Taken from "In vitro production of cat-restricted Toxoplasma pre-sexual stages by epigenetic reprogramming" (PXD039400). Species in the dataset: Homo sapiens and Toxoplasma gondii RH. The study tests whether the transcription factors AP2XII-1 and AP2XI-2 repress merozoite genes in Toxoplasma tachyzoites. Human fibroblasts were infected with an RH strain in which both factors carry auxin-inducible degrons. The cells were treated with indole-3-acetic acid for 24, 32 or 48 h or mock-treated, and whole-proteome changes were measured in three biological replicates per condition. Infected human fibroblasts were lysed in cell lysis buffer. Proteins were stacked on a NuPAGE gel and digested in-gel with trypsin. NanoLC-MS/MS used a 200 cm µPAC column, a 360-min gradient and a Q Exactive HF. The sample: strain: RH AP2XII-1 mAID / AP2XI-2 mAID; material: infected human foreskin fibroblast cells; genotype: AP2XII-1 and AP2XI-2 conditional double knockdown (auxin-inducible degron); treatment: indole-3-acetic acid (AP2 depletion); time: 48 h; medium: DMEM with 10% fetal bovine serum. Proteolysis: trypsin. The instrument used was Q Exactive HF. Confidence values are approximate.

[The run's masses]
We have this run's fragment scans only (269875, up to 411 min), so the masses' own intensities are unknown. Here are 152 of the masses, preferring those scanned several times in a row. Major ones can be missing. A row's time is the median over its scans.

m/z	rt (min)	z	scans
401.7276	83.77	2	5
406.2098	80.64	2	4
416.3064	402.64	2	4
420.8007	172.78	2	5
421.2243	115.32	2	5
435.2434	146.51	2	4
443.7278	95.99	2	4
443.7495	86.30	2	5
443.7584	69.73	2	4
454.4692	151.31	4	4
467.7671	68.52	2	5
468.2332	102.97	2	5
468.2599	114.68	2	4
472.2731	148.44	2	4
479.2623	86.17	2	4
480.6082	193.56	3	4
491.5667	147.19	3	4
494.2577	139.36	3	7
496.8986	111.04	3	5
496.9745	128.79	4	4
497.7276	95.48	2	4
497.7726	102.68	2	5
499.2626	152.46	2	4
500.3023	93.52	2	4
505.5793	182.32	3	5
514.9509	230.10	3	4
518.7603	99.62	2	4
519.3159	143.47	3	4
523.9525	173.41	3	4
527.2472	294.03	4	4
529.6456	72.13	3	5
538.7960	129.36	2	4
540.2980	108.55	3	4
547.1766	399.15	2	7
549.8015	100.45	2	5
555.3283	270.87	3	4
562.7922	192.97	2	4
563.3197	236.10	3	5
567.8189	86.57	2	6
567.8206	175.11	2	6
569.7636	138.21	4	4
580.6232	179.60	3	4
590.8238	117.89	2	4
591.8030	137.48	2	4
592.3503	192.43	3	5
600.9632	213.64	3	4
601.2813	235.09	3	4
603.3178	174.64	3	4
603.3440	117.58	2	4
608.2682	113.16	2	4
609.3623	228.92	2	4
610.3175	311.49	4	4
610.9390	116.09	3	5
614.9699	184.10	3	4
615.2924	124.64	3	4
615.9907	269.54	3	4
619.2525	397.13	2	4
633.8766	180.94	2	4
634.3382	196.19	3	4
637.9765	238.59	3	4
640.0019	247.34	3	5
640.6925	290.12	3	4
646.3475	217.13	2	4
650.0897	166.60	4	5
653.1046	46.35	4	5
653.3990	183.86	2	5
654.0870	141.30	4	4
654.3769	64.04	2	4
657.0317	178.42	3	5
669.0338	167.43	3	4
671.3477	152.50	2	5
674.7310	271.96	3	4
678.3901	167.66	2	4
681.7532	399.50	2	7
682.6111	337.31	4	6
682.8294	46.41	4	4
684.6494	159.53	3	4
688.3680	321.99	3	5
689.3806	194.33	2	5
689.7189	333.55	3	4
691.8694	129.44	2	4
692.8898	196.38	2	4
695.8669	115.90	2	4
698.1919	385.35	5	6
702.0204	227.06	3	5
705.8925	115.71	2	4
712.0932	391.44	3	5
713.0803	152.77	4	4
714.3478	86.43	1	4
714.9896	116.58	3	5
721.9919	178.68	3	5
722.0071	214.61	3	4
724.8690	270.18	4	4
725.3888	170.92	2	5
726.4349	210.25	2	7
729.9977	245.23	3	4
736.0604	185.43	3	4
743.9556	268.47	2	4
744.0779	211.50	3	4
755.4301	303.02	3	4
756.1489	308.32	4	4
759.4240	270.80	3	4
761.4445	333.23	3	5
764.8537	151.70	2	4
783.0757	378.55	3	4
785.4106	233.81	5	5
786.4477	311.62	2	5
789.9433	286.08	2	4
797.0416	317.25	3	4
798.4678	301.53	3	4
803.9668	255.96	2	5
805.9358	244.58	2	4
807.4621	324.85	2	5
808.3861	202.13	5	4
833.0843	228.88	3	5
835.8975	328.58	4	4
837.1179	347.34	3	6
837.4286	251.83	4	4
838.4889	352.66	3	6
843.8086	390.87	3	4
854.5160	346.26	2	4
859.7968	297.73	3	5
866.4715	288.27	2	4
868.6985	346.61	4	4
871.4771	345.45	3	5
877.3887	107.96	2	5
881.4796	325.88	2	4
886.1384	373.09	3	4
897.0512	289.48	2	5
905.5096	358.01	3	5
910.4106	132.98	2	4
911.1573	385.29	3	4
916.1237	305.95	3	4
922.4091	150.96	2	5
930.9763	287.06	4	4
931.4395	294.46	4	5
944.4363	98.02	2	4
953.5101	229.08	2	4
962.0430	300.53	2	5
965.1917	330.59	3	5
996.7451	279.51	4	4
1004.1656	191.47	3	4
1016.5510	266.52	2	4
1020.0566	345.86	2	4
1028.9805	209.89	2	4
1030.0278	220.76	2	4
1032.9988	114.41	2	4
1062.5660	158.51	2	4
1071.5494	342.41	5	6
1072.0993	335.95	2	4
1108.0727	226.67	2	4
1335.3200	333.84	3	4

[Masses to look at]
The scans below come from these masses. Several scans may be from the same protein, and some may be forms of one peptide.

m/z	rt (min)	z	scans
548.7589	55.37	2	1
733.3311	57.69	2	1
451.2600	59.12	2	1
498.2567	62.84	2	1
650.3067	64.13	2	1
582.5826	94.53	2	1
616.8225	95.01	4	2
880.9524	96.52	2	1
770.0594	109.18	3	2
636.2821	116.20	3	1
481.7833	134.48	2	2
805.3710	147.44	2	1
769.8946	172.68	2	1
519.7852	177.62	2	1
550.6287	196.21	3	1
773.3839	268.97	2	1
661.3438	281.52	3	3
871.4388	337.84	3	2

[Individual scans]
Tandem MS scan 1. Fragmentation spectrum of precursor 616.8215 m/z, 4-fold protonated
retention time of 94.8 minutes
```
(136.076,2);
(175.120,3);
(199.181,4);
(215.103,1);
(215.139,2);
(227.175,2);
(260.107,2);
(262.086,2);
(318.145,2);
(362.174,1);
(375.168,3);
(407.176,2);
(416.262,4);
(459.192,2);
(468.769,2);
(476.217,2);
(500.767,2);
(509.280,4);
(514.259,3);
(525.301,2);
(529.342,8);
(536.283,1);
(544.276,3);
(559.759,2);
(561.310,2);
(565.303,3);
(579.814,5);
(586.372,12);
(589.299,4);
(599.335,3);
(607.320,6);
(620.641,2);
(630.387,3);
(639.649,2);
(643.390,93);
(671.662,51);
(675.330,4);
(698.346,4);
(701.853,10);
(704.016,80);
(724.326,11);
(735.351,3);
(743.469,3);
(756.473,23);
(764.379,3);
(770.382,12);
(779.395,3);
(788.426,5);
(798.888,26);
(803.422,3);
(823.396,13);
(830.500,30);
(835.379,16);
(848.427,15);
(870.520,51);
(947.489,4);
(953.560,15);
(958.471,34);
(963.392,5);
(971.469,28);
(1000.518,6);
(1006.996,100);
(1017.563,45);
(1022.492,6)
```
Best hit: LIGAPPGYVGHDEGGQLTEEIRR, very strong, 99%
Peak labels: 136.076 [immonium Y] | 175.120 [y1] | 199.181 [a2] | 227.175 [b2] | 318.145 [int PGY] | 579.814 [y10²⁺] | 589.299 [b12²⁺] | 671.662 [y18³⁺] | 701.853 [y12²⁺] | 704.016 [y19³⁺] | 770.382 [y13²⁺] | 798.888 [y14²⁺] | 803.422 [y6] | 848.427 [y15²⁺] | 958.471 [y17²⁺] | 1006.996 [y18²⁺]
Likely also present: TLM[+15.9949]NLGGLAVAR (2+, m/z 616.35): 215.139 [b2] | 362.174 [b3] | 416.262 [y4] | 476.217 [b4] | 586.372 [y6] | 643.390 [y7] | 756.473 [y8] | 870.520 [y9]

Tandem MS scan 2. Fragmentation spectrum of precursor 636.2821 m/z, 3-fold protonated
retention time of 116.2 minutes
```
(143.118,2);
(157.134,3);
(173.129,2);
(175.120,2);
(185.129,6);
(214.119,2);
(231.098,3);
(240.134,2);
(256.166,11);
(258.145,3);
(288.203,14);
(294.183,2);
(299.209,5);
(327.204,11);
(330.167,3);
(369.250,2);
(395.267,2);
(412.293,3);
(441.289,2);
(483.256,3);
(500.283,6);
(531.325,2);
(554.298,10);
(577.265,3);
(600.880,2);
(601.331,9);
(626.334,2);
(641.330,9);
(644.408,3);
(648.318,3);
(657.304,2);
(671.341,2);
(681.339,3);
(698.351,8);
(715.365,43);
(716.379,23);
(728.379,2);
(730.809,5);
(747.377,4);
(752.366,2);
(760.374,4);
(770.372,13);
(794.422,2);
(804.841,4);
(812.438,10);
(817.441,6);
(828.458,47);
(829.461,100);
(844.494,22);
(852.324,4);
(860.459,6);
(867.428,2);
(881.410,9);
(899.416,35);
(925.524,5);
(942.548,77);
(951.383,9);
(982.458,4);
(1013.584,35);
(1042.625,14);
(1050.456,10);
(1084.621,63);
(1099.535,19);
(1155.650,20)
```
Best hit: GEIFADSHVVC[+57.0215]DWDEK, strong, 90%
Peak labels: 258.145 [y2-H2O] | 577.265 [y4] | 730.809 [y12²⁺] | 852.324 [y6] | 951.383 [y7] | 1050.456 [y8]
Likely also present: GLSIEESPYFK (2+, m/z 635.32): 294.183 [y2] | 554.298 [y4] | 641.330 [y5] | 770.372 [y6] | 899.416 [y7] | 1099.535 [y9]

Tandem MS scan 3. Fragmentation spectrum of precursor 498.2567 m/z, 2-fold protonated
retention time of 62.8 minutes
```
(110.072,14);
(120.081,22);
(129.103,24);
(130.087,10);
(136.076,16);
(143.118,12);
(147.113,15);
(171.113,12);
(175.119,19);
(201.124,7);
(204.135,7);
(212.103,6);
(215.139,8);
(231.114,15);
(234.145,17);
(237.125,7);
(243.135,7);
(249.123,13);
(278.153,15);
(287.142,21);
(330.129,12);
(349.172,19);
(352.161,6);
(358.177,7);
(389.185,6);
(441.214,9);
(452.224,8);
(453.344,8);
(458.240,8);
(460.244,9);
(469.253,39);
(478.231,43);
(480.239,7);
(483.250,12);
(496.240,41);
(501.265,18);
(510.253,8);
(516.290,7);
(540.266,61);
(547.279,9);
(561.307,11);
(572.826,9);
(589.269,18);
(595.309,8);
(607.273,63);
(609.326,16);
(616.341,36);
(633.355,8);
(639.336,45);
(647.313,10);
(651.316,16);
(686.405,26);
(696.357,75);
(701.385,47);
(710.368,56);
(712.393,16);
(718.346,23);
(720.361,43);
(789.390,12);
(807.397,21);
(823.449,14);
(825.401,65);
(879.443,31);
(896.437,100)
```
Best hit: VAESLFDSK, very strong, 99%
Peak labels: 120.081 [immonium F] | 129.103 [y1-H2O] | 130.087 [y1-NH3] | 143.118 [a2] | 147.113 [y1] | 171.113 [b2] | 234.145 [y2] | 349.172 [y3] | 478.231 [y4-H2O] | 496.240 [y4] | 609.326 [y5] | 696.357 [y6] | 807.397 [y7-H2O] | 825.401 [y7] | 896.437 [y8]

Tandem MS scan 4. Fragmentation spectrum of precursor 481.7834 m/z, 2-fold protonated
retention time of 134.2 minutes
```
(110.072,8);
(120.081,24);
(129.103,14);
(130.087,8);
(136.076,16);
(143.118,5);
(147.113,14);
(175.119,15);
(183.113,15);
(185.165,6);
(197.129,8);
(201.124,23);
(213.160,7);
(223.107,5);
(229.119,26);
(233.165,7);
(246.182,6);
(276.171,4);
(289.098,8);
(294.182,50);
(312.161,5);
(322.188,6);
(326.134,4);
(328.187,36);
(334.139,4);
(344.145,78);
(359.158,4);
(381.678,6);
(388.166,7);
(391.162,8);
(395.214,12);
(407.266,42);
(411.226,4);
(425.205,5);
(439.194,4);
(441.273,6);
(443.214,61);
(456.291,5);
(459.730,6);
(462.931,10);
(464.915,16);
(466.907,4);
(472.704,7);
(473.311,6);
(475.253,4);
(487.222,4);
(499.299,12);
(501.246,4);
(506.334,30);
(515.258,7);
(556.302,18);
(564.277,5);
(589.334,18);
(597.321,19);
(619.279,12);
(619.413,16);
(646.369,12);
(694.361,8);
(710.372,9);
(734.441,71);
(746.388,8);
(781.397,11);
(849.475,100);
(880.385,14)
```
Best hit: LDDIVIFK, very strong, 99%
Peak labels: 120.081 [immonium F] | 129.103 [y1-H2O] | 130.087 [y1-NH3] | 147.113 [y1] | 185.165 [int IV-CO] | 201.124 [a2] | 213.160 [int IV] | 229.119 [b2] | 276.171 [y2-H2O] | 294.182 [y2] | 326.134 [b3-H2O] | 328.187 [int DIV] | 344.145 [b3] | 407.266 [y3] | 441.273 [int DIVI] | 443.214 [int DDIV] | 473.311 [int IVIF] | 506.334 [y4] | 556.302 [b5] | 619.413 [y5] | 734.441 [y6] | 849.475 [y7]

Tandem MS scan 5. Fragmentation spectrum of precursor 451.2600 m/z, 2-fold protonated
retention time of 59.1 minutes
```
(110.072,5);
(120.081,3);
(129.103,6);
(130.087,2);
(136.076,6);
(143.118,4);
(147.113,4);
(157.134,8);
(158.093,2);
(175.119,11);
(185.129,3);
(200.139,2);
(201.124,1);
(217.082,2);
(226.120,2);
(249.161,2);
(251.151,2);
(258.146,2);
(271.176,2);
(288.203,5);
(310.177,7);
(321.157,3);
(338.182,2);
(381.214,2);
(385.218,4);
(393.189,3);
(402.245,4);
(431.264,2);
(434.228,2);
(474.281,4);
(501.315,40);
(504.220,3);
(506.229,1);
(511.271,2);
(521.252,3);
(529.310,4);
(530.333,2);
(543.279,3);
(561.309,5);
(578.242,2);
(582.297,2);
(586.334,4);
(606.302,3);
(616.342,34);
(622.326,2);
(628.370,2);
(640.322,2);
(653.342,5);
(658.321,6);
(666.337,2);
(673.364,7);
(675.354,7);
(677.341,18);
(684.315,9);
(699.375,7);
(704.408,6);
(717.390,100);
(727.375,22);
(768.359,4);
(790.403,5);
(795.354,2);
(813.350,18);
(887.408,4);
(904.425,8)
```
Best hit: ALTDVNLR, very strong, 99%
Peak labels: 157.134 [a2] | 158.093 [y1-NH3] | 175.119 [y1] | 185.129 [b2] | 217.082 [int TD] | 271.176 [y2-NH3] | 288.203 [y2] | 385.218 [y3-NH3] | 402.245 [y3] | 501.315 [y4] | 616.342 [y5] | 699.375 [y6-H2O] | 717.390 [y6]

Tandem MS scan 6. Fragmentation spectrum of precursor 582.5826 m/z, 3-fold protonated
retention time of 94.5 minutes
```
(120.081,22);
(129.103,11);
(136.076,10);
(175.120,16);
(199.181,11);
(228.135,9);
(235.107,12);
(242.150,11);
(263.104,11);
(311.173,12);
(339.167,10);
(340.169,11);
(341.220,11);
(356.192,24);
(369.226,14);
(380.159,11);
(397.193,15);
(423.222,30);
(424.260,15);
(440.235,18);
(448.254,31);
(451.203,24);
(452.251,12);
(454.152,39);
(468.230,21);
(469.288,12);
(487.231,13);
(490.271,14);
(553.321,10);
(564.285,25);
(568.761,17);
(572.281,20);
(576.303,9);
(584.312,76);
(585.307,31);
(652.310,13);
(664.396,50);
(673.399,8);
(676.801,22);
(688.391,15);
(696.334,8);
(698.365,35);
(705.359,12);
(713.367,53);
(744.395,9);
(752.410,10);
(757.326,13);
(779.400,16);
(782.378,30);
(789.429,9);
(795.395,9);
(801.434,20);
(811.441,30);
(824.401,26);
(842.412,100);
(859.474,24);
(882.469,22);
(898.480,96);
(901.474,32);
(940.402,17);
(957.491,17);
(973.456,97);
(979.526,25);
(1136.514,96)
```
Best hit: FDMSEYMEQHSVSR, very strong, 99%
Peak labels: 120.081 [immonium F] | 136.076 [immonium Y] | 175.120 [y1] | 235.107 [a2] | 263.104 [b2] | 448.254 [y4] | 487.231 [y8²⁺] | 568.761 [y9²⁺] | 585.307 [y5] | 676.801 [y11²⁺] | 713.367 [y6] | 824.401 [y7-H2O] | 842.412 [y7] | 973.456 [y8] | 1136.514 [y9]

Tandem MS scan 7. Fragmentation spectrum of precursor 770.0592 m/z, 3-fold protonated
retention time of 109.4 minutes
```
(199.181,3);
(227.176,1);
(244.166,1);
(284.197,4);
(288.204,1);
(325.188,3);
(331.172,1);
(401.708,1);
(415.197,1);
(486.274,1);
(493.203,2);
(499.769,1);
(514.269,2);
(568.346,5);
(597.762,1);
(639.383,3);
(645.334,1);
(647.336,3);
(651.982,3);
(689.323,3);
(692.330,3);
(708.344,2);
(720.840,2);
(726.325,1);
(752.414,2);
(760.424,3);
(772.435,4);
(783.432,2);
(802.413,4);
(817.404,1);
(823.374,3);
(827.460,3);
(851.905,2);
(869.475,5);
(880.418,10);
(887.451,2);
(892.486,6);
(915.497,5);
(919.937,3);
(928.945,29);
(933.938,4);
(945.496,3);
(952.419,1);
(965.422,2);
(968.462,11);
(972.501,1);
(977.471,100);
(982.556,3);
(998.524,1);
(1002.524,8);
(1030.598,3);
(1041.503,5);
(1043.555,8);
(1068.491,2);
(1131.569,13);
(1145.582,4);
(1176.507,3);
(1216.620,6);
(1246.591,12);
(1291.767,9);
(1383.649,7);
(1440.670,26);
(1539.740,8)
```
Compared with scan 1, this peptide measures about 156.10 Da lighter. The peaks in common include scan 1's b2. Shifted by that mass, divided by the ion's charge: scan 1's y6 to 647.336 (y5 here), y13²⁺ to 692.330 (y12²⁺ here), y14²⁺ to 720.840 (y13²⁺ here), y17²⁺ to 880.418 (y16²⁺ here), y18²⁺ to 928.945 (y17²⁺ here).
Best hit: LIGAPPGYVGHDEGGQLTEEIR, very strong, 99%
Peak labels: 199.181 [a2] | 227.176 [b2] | 284.197 [b3] | 288.204 [y2] | 415.197 [int PPGY] | 514.269 [int PPGYV] | 647.336 [y5] | 692.330 [y12²⁺] | 720.840 [y13²⁺] | 760.424 [y6] | 851.905 [y15²⁺] | 880.418 [y16²⁺] | 919.937 [y17-H2O²⁺] | 928.945 [y17²⁺] | 945.496 [y8] | 968.462 [y18-H2O²⁺] | 977.471 [y18²⁺] | 1002.524 [y9] | 1041.503 [y20²⁺] | 1131.569 [y10] | 1246.591 [y11] | 1383.649 [y12] | 1440.670 [y13] | 1539.740 [y14]

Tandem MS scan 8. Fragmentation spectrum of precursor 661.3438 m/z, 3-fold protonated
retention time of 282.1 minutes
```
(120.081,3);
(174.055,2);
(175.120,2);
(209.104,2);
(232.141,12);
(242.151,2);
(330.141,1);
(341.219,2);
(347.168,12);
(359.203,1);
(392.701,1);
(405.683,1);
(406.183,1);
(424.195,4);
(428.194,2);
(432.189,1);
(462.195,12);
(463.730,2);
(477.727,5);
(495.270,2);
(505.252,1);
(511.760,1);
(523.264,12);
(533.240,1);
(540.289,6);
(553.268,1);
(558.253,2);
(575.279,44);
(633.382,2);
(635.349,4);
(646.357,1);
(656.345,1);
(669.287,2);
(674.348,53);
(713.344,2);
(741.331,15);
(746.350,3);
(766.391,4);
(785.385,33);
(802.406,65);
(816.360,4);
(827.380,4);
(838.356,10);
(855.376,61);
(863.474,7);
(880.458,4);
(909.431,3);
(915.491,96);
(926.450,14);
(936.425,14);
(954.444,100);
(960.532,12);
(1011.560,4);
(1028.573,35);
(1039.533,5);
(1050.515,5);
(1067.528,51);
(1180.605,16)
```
Best hit: AHSQVW[+31.9898]NVLLQVLDDGR, strong, 90%
Peak labels: 175.120 [y1] | 209.104 [b2] | 232.141 [y2] | 242.151 [int LQ] | 330.141 [y3-NH3] | 341.219 [int LQV] | 347.168 [y3] | 392.701 [y7-H2O²⁺] | 406.183 [b4-H2O] | 424.195 [b4] | 428.194 [b7²⁺] | 432.189 [int VW[+31.9898]N] | 462.195 [y4] | 477.727 [b8²⁺] | 495.270 [a5] | 505.252 [b5-H2O] | 523.264 [b5] | 533.240 [int SQVW[+31.9898]] | 558.253 [y5-NH3] | 575.279 [y5] | 674.348 [y6] | 741.331 [b6] | 785.385 [y7-NH3] | 802.406 [y7] | 827.380 [a7] | 838.356 [b7-NH3] | 855.376 [b7] | 915.491 [y8] | 926.450 [a8] | 954.444 [b8] | 1028.573 [y9] | 1039.533 [a9] | 1067.528 [b9] | 1180.605 [b10]

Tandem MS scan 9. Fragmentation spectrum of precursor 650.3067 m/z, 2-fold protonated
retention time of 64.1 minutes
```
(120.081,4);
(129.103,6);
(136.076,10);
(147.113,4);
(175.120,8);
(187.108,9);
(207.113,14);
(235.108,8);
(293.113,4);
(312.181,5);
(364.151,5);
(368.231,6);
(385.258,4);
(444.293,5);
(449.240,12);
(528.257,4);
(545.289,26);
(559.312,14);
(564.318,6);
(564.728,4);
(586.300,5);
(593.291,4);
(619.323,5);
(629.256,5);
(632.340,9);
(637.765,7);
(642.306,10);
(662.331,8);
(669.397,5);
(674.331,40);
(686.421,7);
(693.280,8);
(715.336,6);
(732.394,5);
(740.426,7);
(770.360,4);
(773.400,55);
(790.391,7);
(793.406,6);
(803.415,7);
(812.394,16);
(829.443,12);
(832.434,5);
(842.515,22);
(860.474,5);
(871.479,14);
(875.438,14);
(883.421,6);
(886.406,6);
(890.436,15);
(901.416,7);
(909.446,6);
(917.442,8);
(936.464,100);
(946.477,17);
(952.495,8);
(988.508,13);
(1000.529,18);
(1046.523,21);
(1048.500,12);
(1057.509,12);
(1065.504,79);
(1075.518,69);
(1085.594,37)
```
Best hit: AYEYVEC[+57.0215]PIR, very strong, 99%
Peak labels: 136.076 [immonium Y] | 175.120 [y1] | 207.113 [a2] | 235.108 [b2] | 293.113 [int YE] | 364.151 [b3] | 368.231 [y3-NH3] | 385.258 [y3] | 528.257 [y4-NH3] | 545.289 [y4] | 674.331 [y5] | 773.400 [y6] | 936.464 [y7] | 1065.504 [y8]

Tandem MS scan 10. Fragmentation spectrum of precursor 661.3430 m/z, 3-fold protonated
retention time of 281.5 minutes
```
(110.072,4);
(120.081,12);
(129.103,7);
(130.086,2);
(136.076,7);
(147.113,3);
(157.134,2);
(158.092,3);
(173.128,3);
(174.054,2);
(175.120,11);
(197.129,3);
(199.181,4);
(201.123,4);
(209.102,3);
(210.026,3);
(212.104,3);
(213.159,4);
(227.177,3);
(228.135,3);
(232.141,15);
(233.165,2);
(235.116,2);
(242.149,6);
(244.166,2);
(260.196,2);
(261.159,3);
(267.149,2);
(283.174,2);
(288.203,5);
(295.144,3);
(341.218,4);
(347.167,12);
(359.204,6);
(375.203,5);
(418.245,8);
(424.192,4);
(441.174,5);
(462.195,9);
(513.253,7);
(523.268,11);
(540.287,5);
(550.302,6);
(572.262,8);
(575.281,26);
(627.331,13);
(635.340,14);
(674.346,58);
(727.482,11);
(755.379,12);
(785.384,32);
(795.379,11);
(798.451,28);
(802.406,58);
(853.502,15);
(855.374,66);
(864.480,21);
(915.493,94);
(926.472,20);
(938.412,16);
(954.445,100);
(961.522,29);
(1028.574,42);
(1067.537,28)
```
Same precursor as scan 8. The peaks in common include that scan's y2, y3, y4, y5, y6, y7, y8 and y9.
Best hit: AHSQVW[+31.9898]NVLLQVLDDGR, strong, 90%
Peak labels: 110.072 [immonium H] | 158.092 [y1-NH3] | 175.120 [y1] | 199.181 [int LL-CO] | 209.102 [b2] | 213.159 [int VL] | 227.177 [int LL] | 228.135 [int QV] | 232.141 [y2] | 242.149 [int LQ] | 341.218 [int LQV] | 347.167 [y3] | 424.192 [b4] | 462.195 [y4] | 523.268 [b5] | 575.281 [y5] | 674.346 [y6] | 785.384 [y7-NH3] | 802.406 [y7] | 855.374 [b7] | 915.493 [y8] | 954.445 [b8] | 1028.574 [y9] | 1067.537 [b9]

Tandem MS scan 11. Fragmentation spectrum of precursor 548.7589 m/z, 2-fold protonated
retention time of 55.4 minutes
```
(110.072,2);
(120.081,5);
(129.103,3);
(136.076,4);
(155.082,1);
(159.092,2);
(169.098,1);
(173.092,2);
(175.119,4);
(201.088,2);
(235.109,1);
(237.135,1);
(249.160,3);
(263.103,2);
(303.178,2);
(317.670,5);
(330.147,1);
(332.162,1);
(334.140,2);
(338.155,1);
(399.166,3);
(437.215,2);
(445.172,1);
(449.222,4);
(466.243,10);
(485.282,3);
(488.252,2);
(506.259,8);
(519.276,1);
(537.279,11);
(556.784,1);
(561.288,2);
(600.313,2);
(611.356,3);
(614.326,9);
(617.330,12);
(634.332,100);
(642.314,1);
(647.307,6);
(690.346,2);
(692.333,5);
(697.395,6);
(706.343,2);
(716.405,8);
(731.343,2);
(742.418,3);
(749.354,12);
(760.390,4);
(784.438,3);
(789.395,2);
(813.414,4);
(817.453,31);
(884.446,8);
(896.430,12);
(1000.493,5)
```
Best hit: EAFDPAYGAR, very strong, 99%
Peak labels: 120.081 [immonium F] | 136.076 [immonium Y] | 169.098 [int PA] | 173.092 [a2] | 175.119 [y1] | 201.088 [b2] | 235.109 [int AY] | 263.103 [int FD] | 303.178 [y3] | 317.670 [y6²⁺] | 330.147 [b3-H2O] | 332.162 [int PAY] | 334.140 [int AFD] | 445.172 [b4-H2O] | 466.243 [y4] | 537.279 [y5] | 634.332 [y6] | 731.343 [y7-H2O] | 749.354 [y7] | 896.430 [y8]

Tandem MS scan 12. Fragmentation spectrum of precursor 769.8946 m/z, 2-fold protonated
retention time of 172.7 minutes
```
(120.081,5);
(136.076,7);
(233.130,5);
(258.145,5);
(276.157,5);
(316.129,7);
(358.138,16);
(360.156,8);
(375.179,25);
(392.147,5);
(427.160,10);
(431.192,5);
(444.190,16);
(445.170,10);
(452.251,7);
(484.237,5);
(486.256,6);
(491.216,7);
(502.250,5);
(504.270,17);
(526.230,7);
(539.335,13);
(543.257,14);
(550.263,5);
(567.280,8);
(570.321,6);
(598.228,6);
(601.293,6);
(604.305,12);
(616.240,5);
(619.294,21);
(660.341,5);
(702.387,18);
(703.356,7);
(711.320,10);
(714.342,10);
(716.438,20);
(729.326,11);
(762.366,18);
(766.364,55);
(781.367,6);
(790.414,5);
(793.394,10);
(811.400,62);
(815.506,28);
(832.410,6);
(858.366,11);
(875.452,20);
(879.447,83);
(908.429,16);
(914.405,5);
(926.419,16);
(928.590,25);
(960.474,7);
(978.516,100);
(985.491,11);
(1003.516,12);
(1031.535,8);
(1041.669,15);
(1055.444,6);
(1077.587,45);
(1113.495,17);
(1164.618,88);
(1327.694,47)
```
Best hit: NPYSVVLFDEVEK, very strong, 99%
Peak labels: 120.081 [immonium F] | 136.076 [immonium Y] | 258.145 [y2-H2O] | 276.157 [y2] | 358.138 [b3-NH3] | 392.147 [int FDE] | 444.190 [b4-H2O] | 445.170 [b4-NH3] | 486.256 [y4-H2O] | 491.216 [int FDEV] | 504.270 [y4] | 543.257 [b5-H2O] | 601.293 [y5-H2O] | 619.294 [y5] | 660.341 [b6] | 766.364 [y6] | 879.447 [y7] | 978.516 [y8] | 1077.587 [y9] | 1164.618 [y10] | 1327.694 [y11]

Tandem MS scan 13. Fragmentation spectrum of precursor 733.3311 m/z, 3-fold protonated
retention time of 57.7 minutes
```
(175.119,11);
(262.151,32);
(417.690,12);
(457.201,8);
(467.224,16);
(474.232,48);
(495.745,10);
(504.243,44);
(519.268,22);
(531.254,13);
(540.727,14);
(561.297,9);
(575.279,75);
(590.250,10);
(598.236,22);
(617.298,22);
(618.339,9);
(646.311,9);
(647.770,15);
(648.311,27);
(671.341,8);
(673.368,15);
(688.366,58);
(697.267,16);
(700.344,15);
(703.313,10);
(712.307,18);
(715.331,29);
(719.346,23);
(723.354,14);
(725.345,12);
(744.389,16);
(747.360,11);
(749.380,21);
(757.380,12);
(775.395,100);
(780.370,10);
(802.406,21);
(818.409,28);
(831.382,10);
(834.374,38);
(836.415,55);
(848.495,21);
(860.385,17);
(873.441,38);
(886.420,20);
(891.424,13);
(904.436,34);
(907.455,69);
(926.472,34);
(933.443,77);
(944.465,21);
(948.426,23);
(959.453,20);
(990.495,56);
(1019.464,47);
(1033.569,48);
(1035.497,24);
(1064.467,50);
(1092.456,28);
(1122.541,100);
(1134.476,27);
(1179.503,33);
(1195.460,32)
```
Best hit: VPGQHVEADMDDESLTPDSR, very strong, 99%
Peak labels: 175.119 [y1] | 262.151 [y2] | 457.201 [y4-NH3] | 467.224 [b9²⁺] | 474.232 [y4] | 519.268 [b5] | 575.279 [y5] | 590.250 [b11²⁺] | 618.339 [b6] | 647.770 [b12²⁺] | 648.311 [int PGQHVE] | 671.341 [y6-NH3] | 688.366 [y6] | 757.380 [y7-H2O] | 775.395 [y7] | 818.409 [b8] | 886.420 [y8-H2O] | 904.436 [y8] | 933.443 [b9] | 1019.464 [y9] | 1064.467 [b10] | 1134.476 [y10] | 1179.503 [b11]
Likely also present: LVQSQASTSWVEK (2+, m/z 731.88): 749.380 [y6] | 836.415 [y7] | 907.455 [y8] | 1122.541 [y10]

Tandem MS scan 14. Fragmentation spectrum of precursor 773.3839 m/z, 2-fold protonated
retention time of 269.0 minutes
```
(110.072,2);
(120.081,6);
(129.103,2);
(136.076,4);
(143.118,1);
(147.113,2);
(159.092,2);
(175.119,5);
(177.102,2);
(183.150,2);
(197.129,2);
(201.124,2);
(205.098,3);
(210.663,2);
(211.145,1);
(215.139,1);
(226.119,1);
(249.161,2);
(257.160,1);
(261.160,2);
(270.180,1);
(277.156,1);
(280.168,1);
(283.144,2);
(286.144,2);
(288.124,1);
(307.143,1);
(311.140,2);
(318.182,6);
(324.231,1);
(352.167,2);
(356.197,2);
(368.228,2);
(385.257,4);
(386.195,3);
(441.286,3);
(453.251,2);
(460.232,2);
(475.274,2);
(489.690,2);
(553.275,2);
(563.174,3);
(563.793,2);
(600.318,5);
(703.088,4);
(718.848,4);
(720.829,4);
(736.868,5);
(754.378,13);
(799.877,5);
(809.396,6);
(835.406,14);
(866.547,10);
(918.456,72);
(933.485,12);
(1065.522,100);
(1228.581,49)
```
Best hit: GFLYFFPC[+57.0215]EPLR, very strong, 99%
Peak labels: 120.081 [immonium F] | 136.076 [immonium Y] | 175.119 [y1] | 177.102 [a2] | 183.150 [int PL-CO] | 205.098 [b2] | 211.145 [int PL] | 249.161 [int LY-CO] | 261.160 [int FL] | 277.156 [int LY] | 283.144 [int YF-CO] | 311.140 [int YF] | 318.182 [b3] | 368.228 [y3-NH3] | 385.257 [y3] | 386.195 [y6²⁺] | 918.456 [y7] | 1065.522 [y8] | 1228.581 [y9]

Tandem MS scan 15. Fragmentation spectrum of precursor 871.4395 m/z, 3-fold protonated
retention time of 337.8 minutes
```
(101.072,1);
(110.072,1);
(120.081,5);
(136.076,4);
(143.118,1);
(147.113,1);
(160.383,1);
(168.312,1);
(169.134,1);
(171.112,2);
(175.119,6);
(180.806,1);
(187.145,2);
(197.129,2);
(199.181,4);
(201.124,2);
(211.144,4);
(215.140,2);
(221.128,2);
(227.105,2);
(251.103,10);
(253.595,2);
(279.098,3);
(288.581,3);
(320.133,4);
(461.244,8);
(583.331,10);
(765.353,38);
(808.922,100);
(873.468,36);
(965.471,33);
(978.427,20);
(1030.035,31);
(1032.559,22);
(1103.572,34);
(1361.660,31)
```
Best hit: DYQFTILDVRPALDSLSAVW[+31.9898]DR, very weak, 35%
Peak labels: 101.072 [immonium Q] | 120.081 [immonium F] | 136.076 [immonium Y] | 143.118 [int AV-CO] | 171.112 [int AV] | 175.119 [y1] | 187.145 [int TI-CO] | 197.129 [int TI-H2O] | 201.124 [int SL] | 215.140 [int TI] | 251.103 [a2] | 279.098 [b2] | 765.353 [y6] | 808.922 [y14²⁺] | 965.471 [y8] | 1030.035 [y18²⁺] | 1103.572 [y19²⁺] | 1361.660 [y12]

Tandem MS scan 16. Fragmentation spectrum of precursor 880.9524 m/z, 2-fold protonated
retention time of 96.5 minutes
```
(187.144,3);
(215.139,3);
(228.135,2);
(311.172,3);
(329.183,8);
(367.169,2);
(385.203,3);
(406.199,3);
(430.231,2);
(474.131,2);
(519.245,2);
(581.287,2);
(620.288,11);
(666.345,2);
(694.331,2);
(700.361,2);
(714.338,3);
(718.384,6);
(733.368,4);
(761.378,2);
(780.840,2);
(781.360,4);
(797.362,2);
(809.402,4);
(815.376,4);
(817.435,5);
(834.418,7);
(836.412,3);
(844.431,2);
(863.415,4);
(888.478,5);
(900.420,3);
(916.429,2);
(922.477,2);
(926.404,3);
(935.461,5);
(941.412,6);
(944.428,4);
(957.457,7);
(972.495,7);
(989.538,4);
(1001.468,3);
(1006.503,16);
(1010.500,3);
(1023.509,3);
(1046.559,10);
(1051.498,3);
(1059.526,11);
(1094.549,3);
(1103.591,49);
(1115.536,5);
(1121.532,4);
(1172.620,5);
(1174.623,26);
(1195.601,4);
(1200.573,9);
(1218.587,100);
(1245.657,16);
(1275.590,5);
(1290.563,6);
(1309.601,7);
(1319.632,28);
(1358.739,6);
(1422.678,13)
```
Best hit: TLNLTPDATTLTDEQK, very strong, 99%
Peak labels: 187.144 [a2] | 215.139 [b2] | 228.135 [int LN] | 311.172 [b3-H2O] | 329.183 [b3] | 519.245 [y4] | 620.288 [y5] | 733.368 [y6] | 809.402 [b8-NH3] | 834.418 [y7] | 935.461 [y8] | 1006.503 [y9] | 1010.500 [b10-H2O] | 1121.532 [y10] | 1200.573 [y11-H2O] | 1218.587 [y11] | 1319.632 [y12]

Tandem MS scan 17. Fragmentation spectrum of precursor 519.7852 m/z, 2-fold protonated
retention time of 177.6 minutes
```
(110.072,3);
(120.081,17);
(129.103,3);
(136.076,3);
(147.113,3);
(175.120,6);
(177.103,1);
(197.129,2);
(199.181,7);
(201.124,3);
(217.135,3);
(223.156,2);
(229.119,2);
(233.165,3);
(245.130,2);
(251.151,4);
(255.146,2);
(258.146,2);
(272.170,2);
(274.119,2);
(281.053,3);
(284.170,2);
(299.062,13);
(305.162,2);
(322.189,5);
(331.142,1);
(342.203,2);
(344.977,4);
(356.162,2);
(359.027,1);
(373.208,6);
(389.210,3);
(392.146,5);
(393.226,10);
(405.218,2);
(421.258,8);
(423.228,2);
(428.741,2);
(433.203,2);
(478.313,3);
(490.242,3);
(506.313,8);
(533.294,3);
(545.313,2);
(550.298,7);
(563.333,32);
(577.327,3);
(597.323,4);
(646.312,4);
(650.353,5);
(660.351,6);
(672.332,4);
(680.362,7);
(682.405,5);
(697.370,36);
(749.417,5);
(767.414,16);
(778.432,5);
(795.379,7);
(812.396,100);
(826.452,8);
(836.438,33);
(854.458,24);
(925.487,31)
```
Best hit: IIDFEVFR, very strong, 99%
Peak labels: 120.081 [immonium F] | 175.120 [y1] | 199.181 [a2] | 201.124 [int ID-CO] | 229.119 [int ID] | 305.162 [y2-NH3] | 322.189 [y2] | 342.203 [b3] | 392.146 [int DFE] | 421.258 [y3] | 550.298 [y4] | 697.370 [y5] | 812.396 [y6] | 925.487 [y7]

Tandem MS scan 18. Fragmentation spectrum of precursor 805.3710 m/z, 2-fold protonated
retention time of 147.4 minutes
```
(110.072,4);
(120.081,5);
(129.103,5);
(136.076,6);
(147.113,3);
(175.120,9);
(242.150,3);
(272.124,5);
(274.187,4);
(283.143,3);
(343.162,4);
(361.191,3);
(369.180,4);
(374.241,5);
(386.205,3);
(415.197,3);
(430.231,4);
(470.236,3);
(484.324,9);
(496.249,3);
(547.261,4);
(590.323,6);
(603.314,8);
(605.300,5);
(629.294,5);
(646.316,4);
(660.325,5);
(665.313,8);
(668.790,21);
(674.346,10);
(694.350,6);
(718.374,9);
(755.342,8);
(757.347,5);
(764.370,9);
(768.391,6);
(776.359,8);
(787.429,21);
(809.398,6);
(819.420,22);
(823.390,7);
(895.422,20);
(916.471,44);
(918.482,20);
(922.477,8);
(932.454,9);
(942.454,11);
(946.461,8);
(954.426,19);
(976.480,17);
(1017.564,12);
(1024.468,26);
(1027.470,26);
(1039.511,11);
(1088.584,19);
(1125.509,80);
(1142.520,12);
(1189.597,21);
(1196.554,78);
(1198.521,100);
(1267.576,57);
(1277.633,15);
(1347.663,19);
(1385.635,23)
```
Best hit: AAEAAATEMVMMEVR, strong, 90%
Peak labels: 175.120 [y1] | 272.124 [b3] | 274.187 [y2] | 343.162 [b4] | 386.205 [y3-NH3] | 665.313 [y5] | 764.370 [y6] | 895.422 [y7] | 1024.468 [y8] | 1125.509 [y9] | 1196.554 [y10] | 1267.576 [y11]

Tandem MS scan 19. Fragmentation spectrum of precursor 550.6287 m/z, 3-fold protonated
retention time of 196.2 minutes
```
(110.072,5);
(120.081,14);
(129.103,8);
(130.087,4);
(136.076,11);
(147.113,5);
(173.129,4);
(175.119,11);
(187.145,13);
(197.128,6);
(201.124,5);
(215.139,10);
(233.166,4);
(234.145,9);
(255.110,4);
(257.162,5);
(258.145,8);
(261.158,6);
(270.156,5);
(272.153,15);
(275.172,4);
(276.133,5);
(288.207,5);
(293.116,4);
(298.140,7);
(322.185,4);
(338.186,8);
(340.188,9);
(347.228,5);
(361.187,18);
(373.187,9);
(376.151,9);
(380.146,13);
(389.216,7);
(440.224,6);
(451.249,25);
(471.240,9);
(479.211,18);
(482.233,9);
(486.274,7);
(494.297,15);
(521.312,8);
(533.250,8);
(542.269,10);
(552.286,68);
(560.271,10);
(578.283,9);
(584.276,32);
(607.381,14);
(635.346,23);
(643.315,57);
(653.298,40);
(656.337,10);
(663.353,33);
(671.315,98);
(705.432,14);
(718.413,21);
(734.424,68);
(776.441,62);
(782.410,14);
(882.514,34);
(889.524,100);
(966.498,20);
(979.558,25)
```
Best hit: DRPASGSPFQLFLSK, very strong, 99%
Peak labels: 120.081 [immonium F] | 129.103 [y1-H2O] | 130.087 [y1-NH3] | 147.113 [y1] | 234.145 [y2] | 255.110 [b2-NH3] | 347.228 [y3] | 373.187 [int PFQ] | 389.216 [int FQL] | 440.224 [b4] | 486.274 [int PFQL] | 494.297 [y4] | 584.276 [b6] | 607.381 [y5] | 643.315 [b12-H2O²⁺] | 653.298 [b7-H2O] | 671.315 [b7] | 718.413 [y6-NH3] | 882.514 [y7] | 979.558 [y8]

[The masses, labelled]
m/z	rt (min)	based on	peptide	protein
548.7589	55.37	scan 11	EAFDPAYGAR	Putative heat shock protein 101 (A0A7J6K3J3)
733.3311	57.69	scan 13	VPGQHVEADMDDESLTPDSR	Putative heat shock protein 101 (A0A7J6K3J3)
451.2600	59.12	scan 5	ALTDVNLR	Putative heat shock protein 101 (A0A7J6K3J3)
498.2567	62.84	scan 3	VAESLFDSK	Putative heat shock protein 101 (A0A7J6K3J3)
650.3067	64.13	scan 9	AYEYVEC[+57.0215]PIR	HCCS
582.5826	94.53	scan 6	FDMSEYMEQHSVSR	Putative heat shock protein 101 (A0A7J6K3J3)
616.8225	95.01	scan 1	LIGAPPGYVGHDEGGQLTEEIRR	Putative heat shock protein 101 (A0A7J6K3J3)
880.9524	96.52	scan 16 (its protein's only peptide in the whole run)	TLNLTPDATTLTDEQK	Mitochondrial import inner membrane translocase subunit TIM22 (B9PMH5) (rests on one peptide)
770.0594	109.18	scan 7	LIGAPPGYVGHDEGGQLTEEIR	Putative heat shock protein 101 (A0A7J6K3J3)
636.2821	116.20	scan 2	GEIFADSHVVC[+57.0215]DWDEK	Putative heat shock protein 101 (A0A7J6K3J3)
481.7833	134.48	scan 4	LDDIVIFK	Putative heat shock protein 101 (A0A7J6K3J3)
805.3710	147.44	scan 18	AAEAAATEMVMMEVR	Putative heat shock protein 101 (A0A7J6K3J3)
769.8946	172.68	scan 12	NPYSVVLFDEVEK	Putative heat shock protein 101 (A0A7J6K3J3)
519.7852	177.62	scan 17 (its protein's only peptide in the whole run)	IIDFEVFR	PIT (rests on one peptide)
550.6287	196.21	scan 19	DRPASGSPFQLFLSK	UHRF1
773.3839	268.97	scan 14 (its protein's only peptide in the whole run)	GFLYFFPC[+57.0215]EPLR	Uncharacterized protein (V4ZM28) (rests on one peptide)
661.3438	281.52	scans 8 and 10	AHSQVW[+31.9898]NVLLQVLDDGR	Putative heat shock protein 101 (A0A7J6K3J3)
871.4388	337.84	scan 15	DYQFTILDVRPALDSLSAVW[+31.9898]DR (only a guess)	HCCS, if the peptide is right

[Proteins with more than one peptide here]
- Scans 1, 2, 3, 4, 5, 6, 7, 8, 10, 11, 12, 13 and 18: 12 peptides of Putative heat shock protein 101 (TGRH88_071990, A0A7J6K3J3, Toxoplasma gondii). These scans cover residues 620-628, 634-700, 741-755, 766-781, 815-824, 845-860 and 880-899 of its 927 residues.